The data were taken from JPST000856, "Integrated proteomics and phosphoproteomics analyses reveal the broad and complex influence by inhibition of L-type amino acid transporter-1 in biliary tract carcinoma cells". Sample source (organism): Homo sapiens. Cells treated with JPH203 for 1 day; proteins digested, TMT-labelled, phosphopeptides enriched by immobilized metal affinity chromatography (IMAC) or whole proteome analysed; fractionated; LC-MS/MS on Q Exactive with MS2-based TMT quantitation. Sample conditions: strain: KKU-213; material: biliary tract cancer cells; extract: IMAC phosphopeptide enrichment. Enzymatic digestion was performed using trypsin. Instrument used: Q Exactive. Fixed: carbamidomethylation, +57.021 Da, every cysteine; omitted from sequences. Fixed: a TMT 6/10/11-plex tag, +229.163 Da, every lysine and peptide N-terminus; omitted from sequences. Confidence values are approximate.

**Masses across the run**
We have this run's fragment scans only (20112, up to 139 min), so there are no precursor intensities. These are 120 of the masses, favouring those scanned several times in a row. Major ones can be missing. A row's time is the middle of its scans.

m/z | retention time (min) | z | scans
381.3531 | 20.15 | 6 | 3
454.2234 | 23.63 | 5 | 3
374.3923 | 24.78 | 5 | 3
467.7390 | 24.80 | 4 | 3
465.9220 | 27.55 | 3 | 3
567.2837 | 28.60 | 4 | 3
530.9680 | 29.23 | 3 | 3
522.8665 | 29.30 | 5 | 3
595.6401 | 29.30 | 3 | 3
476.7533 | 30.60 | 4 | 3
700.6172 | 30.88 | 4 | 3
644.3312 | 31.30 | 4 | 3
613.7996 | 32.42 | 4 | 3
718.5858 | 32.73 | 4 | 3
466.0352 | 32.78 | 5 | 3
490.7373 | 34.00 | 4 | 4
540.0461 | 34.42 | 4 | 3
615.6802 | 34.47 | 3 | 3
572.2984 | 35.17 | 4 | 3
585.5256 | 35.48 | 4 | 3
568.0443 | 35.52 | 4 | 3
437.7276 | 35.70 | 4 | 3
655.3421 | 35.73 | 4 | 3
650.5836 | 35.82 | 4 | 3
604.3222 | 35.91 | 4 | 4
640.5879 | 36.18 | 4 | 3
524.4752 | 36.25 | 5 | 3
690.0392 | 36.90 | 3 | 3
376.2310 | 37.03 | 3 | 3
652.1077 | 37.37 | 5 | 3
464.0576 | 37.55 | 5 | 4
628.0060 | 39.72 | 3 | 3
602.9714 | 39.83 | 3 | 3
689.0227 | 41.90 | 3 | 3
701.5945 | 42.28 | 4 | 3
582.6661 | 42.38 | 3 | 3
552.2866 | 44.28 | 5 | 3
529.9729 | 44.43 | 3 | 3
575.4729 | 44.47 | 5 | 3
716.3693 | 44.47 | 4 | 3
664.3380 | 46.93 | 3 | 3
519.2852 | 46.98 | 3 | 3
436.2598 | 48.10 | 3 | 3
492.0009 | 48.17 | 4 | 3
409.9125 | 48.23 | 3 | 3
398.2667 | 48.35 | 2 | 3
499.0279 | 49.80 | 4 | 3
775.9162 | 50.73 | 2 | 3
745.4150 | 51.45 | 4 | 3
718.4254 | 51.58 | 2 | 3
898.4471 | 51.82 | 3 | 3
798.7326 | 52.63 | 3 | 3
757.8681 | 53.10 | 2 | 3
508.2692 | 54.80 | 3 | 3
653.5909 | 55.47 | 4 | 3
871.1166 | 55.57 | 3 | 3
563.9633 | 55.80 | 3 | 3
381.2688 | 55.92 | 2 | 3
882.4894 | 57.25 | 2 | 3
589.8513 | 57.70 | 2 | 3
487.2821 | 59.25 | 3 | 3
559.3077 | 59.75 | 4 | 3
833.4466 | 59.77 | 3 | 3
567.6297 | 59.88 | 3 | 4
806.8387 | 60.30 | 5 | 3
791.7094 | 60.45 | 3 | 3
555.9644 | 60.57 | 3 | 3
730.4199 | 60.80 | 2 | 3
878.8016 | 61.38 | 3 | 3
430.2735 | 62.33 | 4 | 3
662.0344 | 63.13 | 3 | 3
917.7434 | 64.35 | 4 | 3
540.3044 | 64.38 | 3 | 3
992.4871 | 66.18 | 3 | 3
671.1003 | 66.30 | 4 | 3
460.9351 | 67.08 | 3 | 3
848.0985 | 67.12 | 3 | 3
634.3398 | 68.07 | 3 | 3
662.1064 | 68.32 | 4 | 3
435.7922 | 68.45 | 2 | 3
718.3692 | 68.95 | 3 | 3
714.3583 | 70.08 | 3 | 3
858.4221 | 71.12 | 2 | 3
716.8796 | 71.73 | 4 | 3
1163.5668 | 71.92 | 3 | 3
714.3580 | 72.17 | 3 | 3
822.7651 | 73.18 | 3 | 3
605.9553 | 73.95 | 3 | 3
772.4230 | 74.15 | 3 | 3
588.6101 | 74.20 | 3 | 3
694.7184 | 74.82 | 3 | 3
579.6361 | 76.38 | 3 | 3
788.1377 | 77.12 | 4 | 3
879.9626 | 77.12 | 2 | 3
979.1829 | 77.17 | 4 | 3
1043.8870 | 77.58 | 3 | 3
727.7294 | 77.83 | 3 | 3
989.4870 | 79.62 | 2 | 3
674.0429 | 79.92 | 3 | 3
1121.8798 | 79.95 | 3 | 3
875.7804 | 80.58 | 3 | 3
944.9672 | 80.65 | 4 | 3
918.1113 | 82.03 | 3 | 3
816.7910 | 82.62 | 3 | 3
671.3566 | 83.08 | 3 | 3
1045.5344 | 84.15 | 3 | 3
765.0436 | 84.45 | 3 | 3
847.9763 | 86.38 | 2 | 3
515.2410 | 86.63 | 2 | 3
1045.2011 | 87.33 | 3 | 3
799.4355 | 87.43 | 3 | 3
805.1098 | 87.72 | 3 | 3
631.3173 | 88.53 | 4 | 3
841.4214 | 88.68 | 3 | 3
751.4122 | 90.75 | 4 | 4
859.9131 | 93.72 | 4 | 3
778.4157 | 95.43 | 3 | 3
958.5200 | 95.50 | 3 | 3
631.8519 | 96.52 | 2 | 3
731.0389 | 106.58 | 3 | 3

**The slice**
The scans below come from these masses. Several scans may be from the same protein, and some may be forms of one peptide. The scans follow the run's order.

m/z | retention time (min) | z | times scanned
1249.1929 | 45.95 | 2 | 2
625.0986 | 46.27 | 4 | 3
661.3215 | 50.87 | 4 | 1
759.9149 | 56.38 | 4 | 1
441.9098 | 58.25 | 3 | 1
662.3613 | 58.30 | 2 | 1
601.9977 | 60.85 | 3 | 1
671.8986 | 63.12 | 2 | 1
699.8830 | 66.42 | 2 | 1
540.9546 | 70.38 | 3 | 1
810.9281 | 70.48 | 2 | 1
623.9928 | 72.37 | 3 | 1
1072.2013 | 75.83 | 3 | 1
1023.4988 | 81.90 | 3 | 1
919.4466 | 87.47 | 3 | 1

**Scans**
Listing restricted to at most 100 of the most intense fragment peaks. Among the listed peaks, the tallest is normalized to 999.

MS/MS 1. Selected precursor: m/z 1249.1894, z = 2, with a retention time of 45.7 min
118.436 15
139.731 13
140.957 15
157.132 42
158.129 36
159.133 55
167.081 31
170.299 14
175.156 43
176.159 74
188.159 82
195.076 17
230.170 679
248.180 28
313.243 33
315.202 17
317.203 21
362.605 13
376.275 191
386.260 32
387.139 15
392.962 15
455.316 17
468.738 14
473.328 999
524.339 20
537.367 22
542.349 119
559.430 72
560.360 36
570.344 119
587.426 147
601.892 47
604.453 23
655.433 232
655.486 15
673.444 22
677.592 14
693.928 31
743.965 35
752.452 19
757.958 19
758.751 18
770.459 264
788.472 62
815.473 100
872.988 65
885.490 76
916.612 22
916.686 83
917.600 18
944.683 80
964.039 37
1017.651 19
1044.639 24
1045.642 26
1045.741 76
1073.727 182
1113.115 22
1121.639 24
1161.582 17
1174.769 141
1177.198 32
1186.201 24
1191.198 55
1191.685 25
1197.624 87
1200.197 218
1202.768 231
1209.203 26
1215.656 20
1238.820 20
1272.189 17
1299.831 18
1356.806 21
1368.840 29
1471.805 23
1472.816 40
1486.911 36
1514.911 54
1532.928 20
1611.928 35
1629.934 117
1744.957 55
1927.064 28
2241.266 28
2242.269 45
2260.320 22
First choice: KKEEPS[Phospho]QN[Deamidated]DISPK
Confidence: 0.80
Other contenders: KKEEPS[Phospho]Q[Deamidated]NDISPK [0.10]
Assigned peaks (top candidate): whole tag (230.170), y1 (376.275), y2-H2O (455.316), y2 (473.328), y3-H2O (542.349), a1 (559.430), y3 (560.360), b1 (587.426), y4-H2O (655.433), y4 (673.444), y5-H2O (770.459), y5 (788.472), y6-H2O (885.490), a2 (916.686), b2 (944.683), b11-H3PO4 2+ (964.039), a3 (1045.741), b3 (1073.727), a4 (1174.769), y9-H3PO4 (1197.624), prec-H3PO4 2+ (1200.197), b4 (1202.768), b5 (1299.831), b6-H3PO4 (1368.840), b8-H3PO4 (1611.928), b11-H3PO4 (1927.064)

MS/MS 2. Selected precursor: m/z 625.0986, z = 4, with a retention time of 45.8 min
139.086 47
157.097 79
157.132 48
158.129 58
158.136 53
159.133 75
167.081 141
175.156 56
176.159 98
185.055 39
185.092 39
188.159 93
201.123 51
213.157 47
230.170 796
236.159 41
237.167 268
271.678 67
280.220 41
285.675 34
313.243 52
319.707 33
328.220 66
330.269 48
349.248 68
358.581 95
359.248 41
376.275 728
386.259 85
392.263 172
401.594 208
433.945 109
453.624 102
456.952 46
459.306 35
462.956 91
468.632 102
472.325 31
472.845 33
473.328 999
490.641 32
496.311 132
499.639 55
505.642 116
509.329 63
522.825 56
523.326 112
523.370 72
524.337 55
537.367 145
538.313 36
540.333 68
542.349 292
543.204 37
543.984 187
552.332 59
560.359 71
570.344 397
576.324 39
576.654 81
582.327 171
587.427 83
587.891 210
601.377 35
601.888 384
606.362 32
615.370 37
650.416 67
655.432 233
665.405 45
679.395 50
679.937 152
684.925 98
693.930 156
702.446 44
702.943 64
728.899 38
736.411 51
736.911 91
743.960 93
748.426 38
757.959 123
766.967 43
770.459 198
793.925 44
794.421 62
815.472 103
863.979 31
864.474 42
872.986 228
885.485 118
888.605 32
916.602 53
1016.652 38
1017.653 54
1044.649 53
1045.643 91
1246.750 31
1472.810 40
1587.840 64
First choice: KKEEPSQNDIS[Phospho]PK selected as M+1
Confidence: 0.90
Assigned peaks: internal-PS-CO (157.097), internal-PS-H2O (167.081), internal-PS (185.092), whole tag (230.170), y2 2+ (237.167), y3-H3PO4 2+ (271.678), y4-H3PO4 2+ (328.220), b3 3+ (358.581), y1-NH3 (359.248), y1 (376.275), b4 3+ (401.594), b5 3+ (433.945), b6 3+ (462.956), b2 2+ (472.845), y2 (473.328), b7 3+ (505.642), b3 2+ (537.367), y3-H3PO4 (542.349), b1 (587.427), b4 2+ (601.888), b5 2+ (650.416), y4-H3PO4 (655.432), b6-H2O 2+ (684.925), b6 2+ (693.930), b7 2+ (757.959), y5-H3PO4 (770.459), b9-NH3 2+ (863.979), b9-NH3 2+ isotope (864.474)

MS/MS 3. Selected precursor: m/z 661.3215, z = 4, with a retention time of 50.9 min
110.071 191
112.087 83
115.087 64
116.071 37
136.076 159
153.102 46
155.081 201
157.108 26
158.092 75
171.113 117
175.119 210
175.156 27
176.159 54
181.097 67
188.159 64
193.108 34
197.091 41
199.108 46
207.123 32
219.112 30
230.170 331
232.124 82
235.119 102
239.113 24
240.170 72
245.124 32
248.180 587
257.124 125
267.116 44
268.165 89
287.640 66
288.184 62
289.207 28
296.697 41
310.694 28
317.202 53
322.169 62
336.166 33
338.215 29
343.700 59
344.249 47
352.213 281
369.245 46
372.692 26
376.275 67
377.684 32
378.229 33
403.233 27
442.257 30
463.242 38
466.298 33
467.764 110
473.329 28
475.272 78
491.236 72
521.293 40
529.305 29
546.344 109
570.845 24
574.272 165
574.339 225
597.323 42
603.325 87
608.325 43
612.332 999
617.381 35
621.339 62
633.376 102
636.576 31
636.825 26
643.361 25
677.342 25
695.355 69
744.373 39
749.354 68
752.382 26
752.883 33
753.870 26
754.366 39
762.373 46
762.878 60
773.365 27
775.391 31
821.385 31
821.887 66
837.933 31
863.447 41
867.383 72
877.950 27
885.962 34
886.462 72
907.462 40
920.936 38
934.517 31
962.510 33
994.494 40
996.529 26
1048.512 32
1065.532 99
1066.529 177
First choice: not identified

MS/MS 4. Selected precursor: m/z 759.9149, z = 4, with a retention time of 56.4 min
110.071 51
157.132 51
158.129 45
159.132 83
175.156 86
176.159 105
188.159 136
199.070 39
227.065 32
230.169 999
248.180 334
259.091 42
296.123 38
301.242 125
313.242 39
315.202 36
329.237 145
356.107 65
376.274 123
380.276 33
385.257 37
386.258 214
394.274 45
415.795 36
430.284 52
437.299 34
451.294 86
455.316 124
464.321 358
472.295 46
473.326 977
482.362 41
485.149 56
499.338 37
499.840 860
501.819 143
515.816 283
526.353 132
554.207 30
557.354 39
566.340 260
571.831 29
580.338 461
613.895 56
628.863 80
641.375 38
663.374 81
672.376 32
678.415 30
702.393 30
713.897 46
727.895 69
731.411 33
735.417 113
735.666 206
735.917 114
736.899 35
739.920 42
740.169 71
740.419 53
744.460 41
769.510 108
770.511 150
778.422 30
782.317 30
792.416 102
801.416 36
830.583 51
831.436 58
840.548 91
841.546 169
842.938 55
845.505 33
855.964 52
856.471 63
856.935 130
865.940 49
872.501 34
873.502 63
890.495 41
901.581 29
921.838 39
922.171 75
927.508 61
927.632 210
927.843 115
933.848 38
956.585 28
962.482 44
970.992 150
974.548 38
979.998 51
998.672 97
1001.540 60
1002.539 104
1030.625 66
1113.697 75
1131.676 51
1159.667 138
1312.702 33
First choice: VTKNEEPS[Phospho]EEEIDAPKPK
Confidence: 0.99
Assigned peaks: whole tag (230.169), internal-EE (259.091), a1 (301.242), b1 (329.237), y1 (376.274), b3 2+ (394.274), y3 2+ (415.795), b2 (430.284), b4 2+ (451.294), y2-H2O (455.316), y4 2+ (464.321), y2 (473.326), y5 2+ (499.840), b5 2+ (515.816), internal-APK (526.353), y6 2+ (557.354), b6 2+ (580.338), y7 2+ (613.895), b7 2+ (628.863), internal-DAPK (641.375), b8-H3PO4 2+ (663.374), y8 2+ (678.415), internal-TKNE (702.393), b9-H3PO4 2+ (727.895), prec-H3PO4 4+ (735.417), prec-H3PO4 4+ isotope (735.666), prec-H3PO4 4+ 2nd isotope (735.917), b3-NH3 (770.511), b10-H3PO4 2+ (792.416), y3 (830.583), b11-H3PO4 2+ (856.935), y12-H3PO4 2+ (890.495), b4 (901.581), y4 (927.632), b13-H3PO4 2+ (970.992), y5 (998.672), b5 (1030.625), y6 (1113.697), a6 (1131.676), b6 (1159.667)

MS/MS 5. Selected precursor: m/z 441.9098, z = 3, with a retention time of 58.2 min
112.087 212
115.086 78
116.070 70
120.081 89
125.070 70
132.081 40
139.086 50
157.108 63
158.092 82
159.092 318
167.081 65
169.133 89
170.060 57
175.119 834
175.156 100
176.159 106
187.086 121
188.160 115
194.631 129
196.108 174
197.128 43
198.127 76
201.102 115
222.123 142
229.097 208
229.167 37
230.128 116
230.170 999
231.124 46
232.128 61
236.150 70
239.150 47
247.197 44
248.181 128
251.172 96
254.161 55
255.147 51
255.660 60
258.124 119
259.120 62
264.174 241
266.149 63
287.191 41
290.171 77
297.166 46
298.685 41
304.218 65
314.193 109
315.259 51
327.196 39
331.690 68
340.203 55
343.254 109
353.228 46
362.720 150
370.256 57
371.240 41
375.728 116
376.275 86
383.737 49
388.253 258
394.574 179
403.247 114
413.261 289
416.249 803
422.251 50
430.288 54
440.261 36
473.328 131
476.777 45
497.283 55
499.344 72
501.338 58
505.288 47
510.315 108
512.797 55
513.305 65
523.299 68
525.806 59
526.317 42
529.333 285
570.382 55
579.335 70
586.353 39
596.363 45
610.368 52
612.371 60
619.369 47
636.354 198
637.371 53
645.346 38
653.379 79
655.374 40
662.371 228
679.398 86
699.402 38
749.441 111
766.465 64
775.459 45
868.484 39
First choice: WLTS[Phospho]PVRR
Confidence: 0.98
Assigned peaks: immonium R-NH3 (112.087), y1-H2O (157.108), y1-NH3 (158.092), immonium W (159.092), y1 (175.119), whole tag (230.170), y4-NH3 2+ (255.660), y4 2+ (264.174), y5-H3PO4 2+ (298.685), y2-NH3 (314.193), internal-PVR (353.228), a1 (388.253), y3-NH3 (413.261), b1 (416.249), y3 (430.288), a2 (501.338), y4-NH3 (510.315), b7-H3PO4 2+ (526.317), b2 (529.333), y5-H3PO4 (596.363), b3-H2O (612.371), b4-H3PO4 (699.402)

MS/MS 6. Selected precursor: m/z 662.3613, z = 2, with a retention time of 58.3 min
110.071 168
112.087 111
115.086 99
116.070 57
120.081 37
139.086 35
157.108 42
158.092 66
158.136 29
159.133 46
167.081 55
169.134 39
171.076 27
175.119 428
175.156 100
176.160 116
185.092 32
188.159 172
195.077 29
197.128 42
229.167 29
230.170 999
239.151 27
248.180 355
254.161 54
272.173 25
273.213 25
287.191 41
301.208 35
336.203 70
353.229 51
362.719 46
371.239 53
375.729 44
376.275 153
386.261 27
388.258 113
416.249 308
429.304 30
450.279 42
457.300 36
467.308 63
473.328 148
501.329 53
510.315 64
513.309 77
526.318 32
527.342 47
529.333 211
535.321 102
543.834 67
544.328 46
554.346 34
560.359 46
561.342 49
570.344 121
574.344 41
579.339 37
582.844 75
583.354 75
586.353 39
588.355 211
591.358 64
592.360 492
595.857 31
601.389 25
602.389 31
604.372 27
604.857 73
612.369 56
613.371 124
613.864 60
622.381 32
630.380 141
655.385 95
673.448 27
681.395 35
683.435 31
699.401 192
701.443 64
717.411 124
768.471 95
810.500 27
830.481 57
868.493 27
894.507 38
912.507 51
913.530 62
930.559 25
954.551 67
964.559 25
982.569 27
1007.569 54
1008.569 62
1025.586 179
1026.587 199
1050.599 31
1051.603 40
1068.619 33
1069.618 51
The same neutral mass as scan 5, in a different charge state and at about the same time. Recurring here: that scan's b1, b2 and y1.
First choice: WLTS[Phospho]PVRR
Confidence: 0.98
Assigned peaks: immonium R-NH3 (112.087), y1-H2O (157.108), y1-NH3 (158.092), y1 (175.119), whole tag (230.170), internal-PVR (353.229), a1 (388.258), b1 (416.249), y4-NH3 (510.315), b7-H3PO4 2+ (526.318), y4 (527.342), b2 (529.333), a3 (602.389), b3-H2O (612.369), prec-H3PO4 2+ (613.371), b3 (630.380), b4-H3PO4 (699.401), y7-H3PO4 (810.500)

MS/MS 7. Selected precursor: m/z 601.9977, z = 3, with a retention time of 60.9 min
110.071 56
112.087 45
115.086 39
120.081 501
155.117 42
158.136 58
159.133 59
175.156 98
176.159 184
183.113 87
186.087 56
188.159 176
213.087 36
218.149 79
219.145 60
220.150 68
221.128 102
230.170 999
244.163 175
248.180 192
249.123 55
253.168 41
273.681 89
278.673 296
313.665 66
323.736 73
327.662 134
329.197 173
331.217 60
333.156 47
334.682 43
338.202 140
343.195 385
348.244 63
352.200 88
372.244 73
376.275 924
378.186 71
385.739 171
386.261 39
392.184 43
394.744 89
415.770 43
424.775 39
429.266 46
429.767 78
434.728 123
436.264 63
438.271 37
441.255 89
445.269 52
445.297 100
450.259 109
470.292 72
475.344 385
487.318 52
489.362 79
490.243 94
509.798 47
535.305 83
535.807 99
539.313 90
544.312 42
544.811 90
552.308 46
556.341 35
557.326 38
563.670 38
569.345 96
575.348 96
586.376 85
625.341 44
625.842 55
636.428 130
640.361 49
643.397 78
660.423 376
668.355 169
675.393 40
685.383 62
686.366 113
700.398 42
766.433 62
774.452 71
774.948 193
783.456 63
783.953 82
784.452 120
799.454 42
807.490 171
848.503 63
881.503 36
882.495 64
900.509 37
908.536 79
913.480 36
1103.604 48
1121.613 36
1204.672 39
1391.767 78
First choice: TRS[Phospho]EITFGQVK
Confidence: 0.99
Assigned peaks: immonium R-NH3 (112.087), immonium F (120.081), whole tag (230.170), b2 2+ (244.163), b3-H3PO4 2+ (278.673), b3 2+ (327.662), b1 (331.217), internal-FGQ (333.156), b4-H3PO4 2+ (343.195), y1 (376.275), b4 2+ (392.184), b6-H3PO4 2+ (450.259), b2-NH3 (470.292), y2 (475.344), b2 (487.318), b6-H2O 2+ (490.243), b8-H3PO4 2+ (552.308), b3-H3PO4 (556.341), y3-NH3 (586.376), y4-NH3 (643.397), y4 (660.423), b4-H3PO4 (685.383), y5 (807.490), y6 (908.536), b8-H3PO4 (1103.604)

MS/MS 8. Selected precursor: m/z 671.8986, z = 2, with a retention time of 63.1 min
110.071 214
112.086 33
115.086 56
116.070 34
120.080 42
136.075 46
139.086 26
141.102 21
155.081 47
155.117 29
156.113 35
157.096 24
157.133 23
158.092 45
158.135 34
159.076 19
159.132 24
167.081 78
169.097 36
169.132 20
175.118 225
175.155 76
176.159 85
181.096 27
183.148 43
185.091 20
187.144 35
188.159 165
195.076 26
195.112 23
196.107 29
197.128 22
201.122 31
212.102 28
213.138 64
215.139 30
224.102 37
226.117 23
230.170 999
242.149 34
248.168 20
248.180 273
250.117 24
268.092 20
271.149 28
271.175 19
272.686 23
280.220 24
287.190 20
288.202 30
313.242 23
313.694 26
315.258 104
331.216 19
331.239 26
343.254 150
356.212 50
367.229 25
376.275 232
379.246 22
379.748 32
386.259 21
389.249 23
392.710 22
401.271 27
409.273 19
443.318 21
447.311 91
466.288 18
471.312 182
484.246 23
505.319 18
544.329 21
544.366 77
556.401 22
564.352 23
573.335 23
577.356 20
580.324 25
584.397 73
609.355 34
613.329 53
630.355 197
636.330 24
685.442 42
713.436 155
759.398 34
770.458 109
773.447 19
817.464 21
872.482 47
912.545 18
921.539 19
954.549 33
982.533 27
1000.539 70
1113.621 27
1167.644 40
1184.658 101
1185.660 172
First choice: LQLEGPSTLR
Confidence: 0.99
Assigned peaks: immonium R-NH3 (112.086), y1-NH3 (158.092), y1 (175.118), whole tag (230.170), y2-NH3 (271.175), y2 (288.202), a1 (315.258), b1 (343.254), y3 (389.249), a2 (443.318), b2 (471.312), a3 (556.401), y5 (573.335), b3 (584.397), y6-NH3 (613.329), y6 (630.355), a4 (685.442), b4 (713.436), y7 (759.398), b5 (770.458), y8 (872.482), b7 (954.549), y9-H2O (982.533), y9 (1000.539)

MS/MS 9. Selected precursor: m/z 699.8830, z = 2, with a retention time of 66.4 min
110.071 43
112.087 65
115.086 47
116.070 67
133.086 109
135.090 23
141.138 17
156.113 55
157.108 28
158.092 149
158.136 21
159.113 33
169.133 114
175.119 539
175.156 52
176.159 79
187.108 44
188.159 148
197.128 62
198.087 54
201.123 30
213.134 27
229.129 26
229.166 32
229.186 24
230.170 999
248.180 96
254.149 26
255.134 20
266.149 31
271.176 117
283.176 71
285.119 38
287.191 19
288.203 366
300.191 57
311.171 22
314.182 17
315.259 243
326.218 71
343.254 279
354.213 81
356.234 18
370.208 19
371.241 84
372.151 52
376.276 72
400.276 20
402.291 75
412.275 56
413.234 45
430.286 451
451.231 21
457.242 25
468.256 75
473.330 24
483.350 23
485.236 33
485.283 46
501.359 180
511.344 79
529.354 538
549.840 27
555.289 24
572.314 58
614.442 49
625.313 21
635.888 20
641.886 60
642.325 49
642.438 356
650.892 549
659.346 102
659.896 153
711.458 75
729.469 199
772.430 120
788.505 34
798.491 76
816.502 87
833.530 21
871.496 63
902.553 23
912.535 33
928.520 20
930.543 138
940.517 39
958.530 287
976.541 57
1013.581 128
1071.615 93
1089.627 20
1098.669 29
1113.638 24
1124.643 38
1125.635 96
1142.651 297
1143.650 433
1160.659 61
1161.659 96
First choice: LSVISSNT[Phospho]LR
Confidence: 0.99
Assigned peaks: immonium R-NH3 (112.087), y1-H2O (157.108), y1-NH3 (158.092), internal-SV-CO (159.113), y1 (175.119), internal-SV (187.108), internal-IS (201.123), whole tag (230.170), y2-NH3 (271.176), y2 (288.203), internal-SVI (300.191), a1 (315.259), b1 (343.254), y3-H3PO4 (371.241), a2 (402.291), b2-H2O (412.275), b2 (430.286), y4-H3PO4 (485.283), a3 (501.359), b3-H2O (511.344), b3 (529.354), y5-H3PO4 (572.314), a4 (614.442), b4 (642.438), prec-H3PO4 2+ (650.892), y6-H3PO4 (659.346), b5-H2O (711.458), b5 (729.469), y7-H3PO4 (772.430), a6 (788.505), b6-H2O (798.491), b6 (816.502), y8-H3PO4 (871.496), a7 (902.553), b7-H2O (912.535), b7 (930.543), y9-H3PO4 (958.530), b8-H3PO4 (1013.581)

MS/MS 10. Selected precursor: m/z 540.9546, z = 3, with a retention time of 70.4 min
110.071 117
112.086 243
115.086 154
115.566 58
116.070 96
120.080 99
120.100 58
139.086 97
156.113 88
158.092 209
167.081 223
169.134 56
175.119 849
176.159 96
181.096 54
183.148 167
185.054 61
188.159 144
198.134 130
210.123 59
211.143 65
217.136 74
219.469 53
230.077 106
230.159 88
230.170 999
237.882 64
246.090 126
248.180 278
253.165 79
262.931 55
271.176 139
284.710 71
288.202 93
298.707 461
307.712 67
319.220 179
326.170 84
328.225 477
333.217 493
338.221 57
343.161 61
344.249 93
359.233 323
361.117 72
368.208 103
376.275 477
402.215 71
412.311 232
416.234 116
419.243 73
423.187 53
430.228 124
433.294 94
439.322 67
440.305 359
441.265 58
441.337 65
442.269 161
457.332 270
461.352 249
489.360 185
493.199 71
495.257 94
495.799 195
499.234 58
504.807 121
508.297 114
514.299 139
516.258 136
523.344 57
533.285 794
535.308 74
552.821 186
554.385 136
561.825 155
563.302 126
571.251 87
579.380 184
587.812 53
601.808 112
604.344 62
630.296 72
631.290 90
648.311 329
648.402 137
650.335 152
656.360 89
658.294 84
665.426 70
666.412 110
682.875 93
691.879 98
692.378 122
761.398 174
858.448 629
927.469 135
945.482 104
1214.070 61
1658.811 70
First choice: PLRS[Phospho]PLDNMIR
Confidence: 0.99
Assigned peaks: immonium R-NH3 (112.086), y1-NH3 (158.092), y1 (175.119), y3 2+ (210.123), whole tag (230.170), y2-NH3 (271.176), y2 (288.202), b3 2+ (298.707), internal-PLD (326.170), b4-H3PO4 2+ (333.217), internal-LDN (343.161), internal-DNM (361.117), y3-NH3 (402.215), a2 (412.311), y3 (419.243), b2 (440.305), b7-H3PO4 2+ (495.799), prec-H3PO4 3+ (508.297), y4-NH3 (516.258), y4 (533.285), b8-H3PO4 2+ (552.821), internal-PLDNM (571.251), b3-NH3 (579.380), b8 2+ (601.808), y5-H2O (630.296), y5-NH3 (631.290), y5 (648.311), b4-H3PO4 (665.426), y6 (761.398), y7 (858.448), y8-H3PO4 (927.469)

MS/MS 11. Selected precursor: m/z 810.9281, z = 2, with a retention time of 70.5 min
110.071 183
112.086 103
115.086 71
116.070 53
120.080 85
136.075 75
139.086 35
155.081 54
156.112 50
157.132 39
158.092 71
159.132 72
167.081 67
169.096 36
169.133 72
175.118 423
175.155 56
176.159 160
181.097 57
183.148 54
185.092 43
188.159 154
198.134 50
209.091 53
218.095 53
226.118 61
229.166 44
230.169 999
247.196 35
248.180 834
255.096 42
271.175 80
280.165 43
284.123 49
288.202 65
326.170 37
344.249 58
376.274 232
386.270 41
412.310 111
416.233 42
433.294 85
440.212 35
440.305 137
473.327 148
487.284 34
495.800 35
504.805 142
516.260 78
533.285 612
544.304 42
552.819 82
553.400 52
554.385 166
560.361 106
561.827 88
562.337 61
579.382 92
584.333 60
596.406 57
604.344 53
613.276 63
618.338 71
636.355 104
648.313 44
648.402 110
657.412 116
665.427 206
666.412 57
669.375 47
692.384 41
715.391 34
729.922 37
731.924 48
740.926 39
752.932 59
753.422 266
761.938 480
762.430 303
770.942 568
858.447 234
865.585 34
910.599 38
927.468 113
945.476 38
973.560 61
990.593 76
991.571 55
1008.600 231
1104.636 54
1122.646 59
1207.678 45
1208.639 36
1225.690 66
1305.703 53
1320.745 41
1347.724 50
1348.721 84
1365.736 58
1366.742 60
The same neutral mass as scan 10, in a different charge state and at about the same time. The peaks in common include scan 10's b2, y1, y2, y4, y5 and y7.
First choice: PLRS[Phospho]PLDNMIR
Confidence: 0.99
Assigned peaks: immonium R-NH3 (112.086), y1-NH3 (158.092), y1 (175.118), whole tag (230.169), y2-NH3 (271.175), y2 (288.202), internal-PLD (326.170), a2 (412.310), internal-PLDN (440.212), b2 (440.305), b7-H3PO4 2+ (495.800), y4-NH3 (516.260), y4 (533.285), b8-H3PO4 2+ (552.819), b3-NH3 (579.382), b3 (596.406), b9-H3PO4 2+ (618.338), y5 (648.313), b4-H3PO4 (665.427), prec-H3PO4 2+ (761.938), y7 (858.447), y8-H3PO4 (927.468), b7-H3PO4 (990.593), b8-H3PO4 (1104.636)

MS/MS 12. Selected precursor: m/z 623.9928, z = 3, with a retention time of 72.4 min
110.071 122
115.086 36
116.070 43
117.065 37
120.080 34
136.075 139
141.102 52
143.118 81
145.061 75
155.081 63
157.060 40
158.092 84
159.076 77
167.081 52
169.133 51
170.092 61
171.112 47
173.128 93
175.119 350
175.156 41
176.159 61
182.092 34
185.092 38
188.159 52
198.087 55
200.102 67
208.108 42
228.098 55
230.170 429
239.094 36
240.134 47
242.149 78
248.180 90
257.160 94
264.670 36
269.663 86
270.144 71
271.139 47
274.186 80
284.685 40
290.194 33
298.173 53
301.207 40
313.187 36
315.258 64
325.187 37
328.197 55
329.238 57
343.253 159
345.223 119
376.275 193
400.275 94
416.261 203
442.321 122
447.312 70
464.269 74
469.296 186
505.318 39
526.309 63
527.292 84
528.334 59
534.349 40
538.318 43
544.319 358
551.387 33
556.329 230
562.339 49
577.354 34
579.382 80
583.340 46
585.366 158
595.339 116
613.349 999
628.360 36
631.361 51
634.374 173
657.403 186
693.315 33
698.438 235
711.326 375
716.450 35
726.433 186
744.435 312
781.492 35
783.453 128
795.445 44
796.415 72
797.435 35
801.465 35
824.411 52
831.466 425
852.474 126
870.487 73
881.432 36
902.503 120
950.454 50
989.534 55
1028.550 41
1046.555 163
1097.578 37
First choice: LGS[Phospho]SGLGSASSIQAAVR
Confidence: 0.90
Other contenders: LGSS[Phospho]GLGSASSIQAAVR [0.05]
Assigned peaks (top candidate): internal-SG-CO (117.065), internal-GL-CO (143.118), internal-SG (145.061), y1-NH3 (158.092), internal-SA (159.076), internal-GL (171.112), y1 (175.119), internal-QA (200.102), whole tag (230.170), internal-IQ (242.149), y2-NH3 (257.160), internal-QAA (271.139), y2 (274.186), internal-IQA (313.187), a1 (315.258), y3-NH3 (328.197), b1 (343.253), y3 (345.223), b2 (400.275), y4 (416.261), b3-H3PO4 (469.296), y5-NH3 (527.292), y5 (544.319), b4-H3PO4 (556.329), b5-H3PO4 (613.349), y6 (657.403), b5-H2O (693.315), b5 (711.326), b6-H3PO4 (726.433), y7 (744.435), b7-H3PO4 (783.453), a6 (796.415), b6 (824.411), y8 (831.466), b8-H3PO4 (870.487), b7 (881.432), y9 (902.503), b8-H2O (950.454), y10 (989.534), b10-H3PO4 (1028.550), y11 (1046.555)

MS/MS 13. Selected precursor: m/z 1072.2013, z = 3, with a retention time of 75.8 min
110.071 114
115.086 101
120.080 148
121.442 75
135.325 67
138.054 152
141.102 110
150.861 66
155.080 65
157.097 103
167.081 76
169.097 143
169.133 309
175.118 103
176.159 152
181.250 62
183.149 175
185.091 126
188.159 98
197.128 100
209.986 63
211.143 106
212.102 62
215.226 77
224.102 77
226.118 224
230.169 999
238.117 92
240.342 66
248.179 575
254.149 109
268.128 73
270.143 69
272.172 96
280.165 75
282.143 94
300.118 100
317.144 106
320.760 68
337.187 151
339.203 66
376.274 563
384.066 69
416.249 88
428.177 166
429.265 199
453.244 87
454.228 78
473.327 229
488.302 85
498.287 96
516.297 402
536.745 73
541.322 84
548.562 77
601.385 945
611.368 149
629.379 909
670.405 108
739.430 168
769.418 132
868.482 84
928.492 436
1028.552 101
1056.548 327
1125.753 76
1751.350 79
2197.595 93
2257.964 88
First choice: AQSLPSDQPVGTFSPLTTSDTSS[Phospho]PQK
Confidence: 0.60
Other contenders: AQSLPSDQPVGTFS[Phospho]PLTTSDTSSPQK [0.10]
Assigned peaks (top candidate): immonium F (120.080), whole tag (230.169), internal-PVG (254.149), internal-PSD (300.118), y1 (376.274), internal-PSDQ (428.177), b2 (429.265), a3 (488.302), b3-H2O (498.287), b3 (516.297), y3 (601.385), b4-H2O (611.368), b4 (629.379), y4-H3PO4 (670.405), b7 (928.492), a8 (1028.552), b8 (1056.548)

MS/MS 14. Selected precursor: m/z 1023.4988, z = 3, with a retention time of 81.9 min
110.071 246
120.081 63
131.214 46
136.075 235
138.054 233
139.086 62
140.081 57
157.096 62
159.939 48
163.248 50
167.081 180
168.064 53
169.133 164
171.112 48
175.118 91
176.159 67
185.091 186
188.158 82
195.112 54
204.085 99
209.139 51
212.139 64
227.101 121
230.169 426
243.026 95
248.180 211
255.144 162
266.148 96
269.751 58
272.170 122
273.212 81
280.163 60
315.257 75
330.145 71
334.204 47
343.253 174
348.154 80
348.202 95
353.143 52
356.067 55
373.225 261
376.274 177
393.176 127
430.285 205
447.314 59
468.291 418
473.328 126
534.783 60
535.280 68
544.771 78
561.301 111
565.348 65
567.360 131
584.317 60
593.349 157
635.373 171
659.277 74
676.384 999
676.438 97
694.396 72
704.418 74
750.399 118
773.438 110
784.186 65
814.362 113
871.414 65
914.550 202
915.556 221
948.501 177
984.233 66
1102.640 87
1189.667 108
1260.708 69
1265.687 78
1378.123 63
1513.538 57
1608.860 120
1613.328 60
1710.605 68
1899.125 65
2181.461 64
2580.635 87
First choice: ISYT[Phospho]PPES[Phospho]PVPSYASSTPLHVPVPR selected as M+1
Confidence: 0.60
Other contenders: ISYTPPES[Phospho]PVPS[Phospho]YASSTPLHVPVPR selected as M+1 [0.10]; ISYT[Phospho]PPESPVPS[Phospho]YASSTPLHVPVPR selected as M+1 [0.10]; ISYTPPES[Phospho]PVPSY[Phospho]ASSTPLHVPVPR selected as M+1 [0.05]
Assigned peaks (top candidate): immonium H (110.071), immonium Y (136.075), y1 (175.118), whole tag (230.169), y2-NH3 (255.144), y2 (272.170), a1 (315.257), internal-PSY-H2O (330.145), b1 (343.253), internal-PSY (348.154), internal-PLH (348.202), b2 (430.285), y4 (468.291), a3 (565.348), y5 (567.360), b3 (593.349), b4-H3PO4 (676.384), y6 (704.418), b5-H3PO4 (773.438), b5 (871.414), y8 (914.550), y8 isotope (915.556), y10 (1102.640), y11 (1189.667), y12 (1260.708)

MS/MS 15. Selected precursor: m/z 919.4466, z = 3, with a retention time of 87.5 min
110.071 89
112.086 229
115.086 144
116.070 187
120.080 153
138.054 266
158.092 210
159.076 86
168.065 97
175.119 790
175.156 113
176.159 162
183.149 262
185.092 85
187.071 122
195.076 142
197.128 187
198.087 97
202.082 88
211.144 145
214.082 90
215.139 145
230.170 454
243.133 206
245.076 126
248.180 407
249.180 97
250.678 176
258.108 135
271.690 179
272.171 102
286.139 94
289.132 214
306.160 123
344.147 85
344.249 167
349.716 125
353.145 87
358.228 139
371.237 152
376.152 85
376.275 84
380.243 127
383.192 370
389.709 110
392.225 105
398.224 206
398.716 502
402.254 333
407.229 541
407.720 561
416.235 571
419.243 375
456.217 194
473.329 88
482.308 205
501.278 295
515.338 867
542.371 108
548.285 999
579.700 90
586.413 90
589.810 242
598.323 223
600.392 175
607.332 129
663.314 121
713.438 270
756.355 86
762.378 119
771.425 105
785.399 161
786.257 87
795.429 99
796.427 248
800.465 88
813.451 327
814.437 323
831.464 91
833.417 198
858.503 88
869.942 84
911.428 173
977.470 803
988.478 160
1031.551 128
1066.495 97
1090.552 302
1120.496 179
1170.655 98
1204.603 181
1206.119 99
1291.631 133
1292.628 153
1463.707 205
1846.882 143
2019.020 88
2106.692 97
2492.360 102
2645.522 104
First choice: RRSS[Phospho]DPLGDTASNLGSAVDELMR
Confidence: 0.50
Other contenders: RRS[Phospho]SDPLGDTASNLGSAVDELMR [0.45]
Assigned peaks (top candidate): immonium R-NH3 (112.086), y1-NH3 (158.092), y1 (175.119), whole tag (230.170), b2 2+ (271.690), internal-LGD (286.139), y2-NH3 (289.132), y2 (306.160), internal-VDE (344.147), b4-H3PO4 2+ (349.716), internal-DPLG (383.192), b5-H3PO4 2+ (407.229), y3 (419.243), b5 2+ (456.217), b2 (542.371), y4 (548.285), b9-H3PO4 2+ (598.323), y5 (663.314), y6 (762.378), b5-H3PO4 (813.451), y7 (833.417), b5 (911.428), y9 (977.470), y10 (1090.552), y11 (1204.603), y12 (1291.631), y12 isotope (1292.628), y14 (1463.707)

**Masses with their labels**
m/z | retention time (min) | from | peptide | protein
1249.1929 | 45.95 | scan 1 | KKEEPS[Phospho]QN[Deamidated]DISPK (uncertain) | DDX21
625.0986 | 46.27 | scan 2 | KKEEPSQNDIS[Phospho]PK selected as M+1 | DDX21
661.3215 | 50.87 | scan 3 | unknown | -
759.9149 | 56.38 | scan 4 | VTKNEEPS[Phospho]EEEIDAPKPK | DDX21
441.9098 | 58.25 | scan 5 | WLTS[Phospho]PVRR | TRIO (or a close relative)
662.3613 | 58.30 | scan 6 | WLTS[Phospho]PVRR | TRIO (or a close relative)
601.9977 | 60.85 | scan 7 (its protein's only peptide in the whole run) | TRS[Phospho]EITFGQVK | MAP4K3 (rests on one peptide)
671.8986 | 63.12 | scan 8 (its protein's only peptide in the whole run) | LQLEGPSTLR | PML (rests on one peptide)
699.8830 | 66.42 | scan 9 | LSVISSNT[Phospho]LR | PAK6
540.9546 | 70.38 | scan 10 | PLRS[Phospho]PLDNMIR | ETV6
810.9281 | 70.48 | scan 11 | PLRS[Phospho]PLDNMIR | ETV6
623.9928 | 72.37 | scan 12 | LGS[Phospho]SGLGSASSIQAAVR (site uncertain) | HUWE1
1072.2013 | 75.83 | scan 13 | AQSLPSDQPVGTFSPLTTSDTSS[Phospho]PQK (uncertain) | PAK6, if the peptide is right
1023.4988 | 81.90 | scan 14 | ISYT[Phospho]PPES[Phospho]PVPSYASSTPLHVPVPR selected as M+1 (site uncertain) | ETV6
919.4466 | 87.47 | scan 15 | RRSS[Phospho]DPLGDTASNLGSAVDELMR (site uncertain) | HUWE1

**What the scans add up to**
- Scans 1, 2 and 4: 2 peptides of Nucleolar RNA helicase 2 (DDX21, Q9NR30). These scans cover residues 79-91 and 114-131 of its 783 residues.
- Scans 10, 11 and 14: 2 peptides of Transcription factor ETV6 (ETV6, P41212). These scans cover residues 15-39 and 200-210 of its 452 residues.
- Scans 12 and 15: 2 peptides of E3 ubiquitin-protein ligase HUWE1 (HUWE1, Q7Z6Z7). These scans cover residues 646-668 and 3750-3766 of its 4374 residues.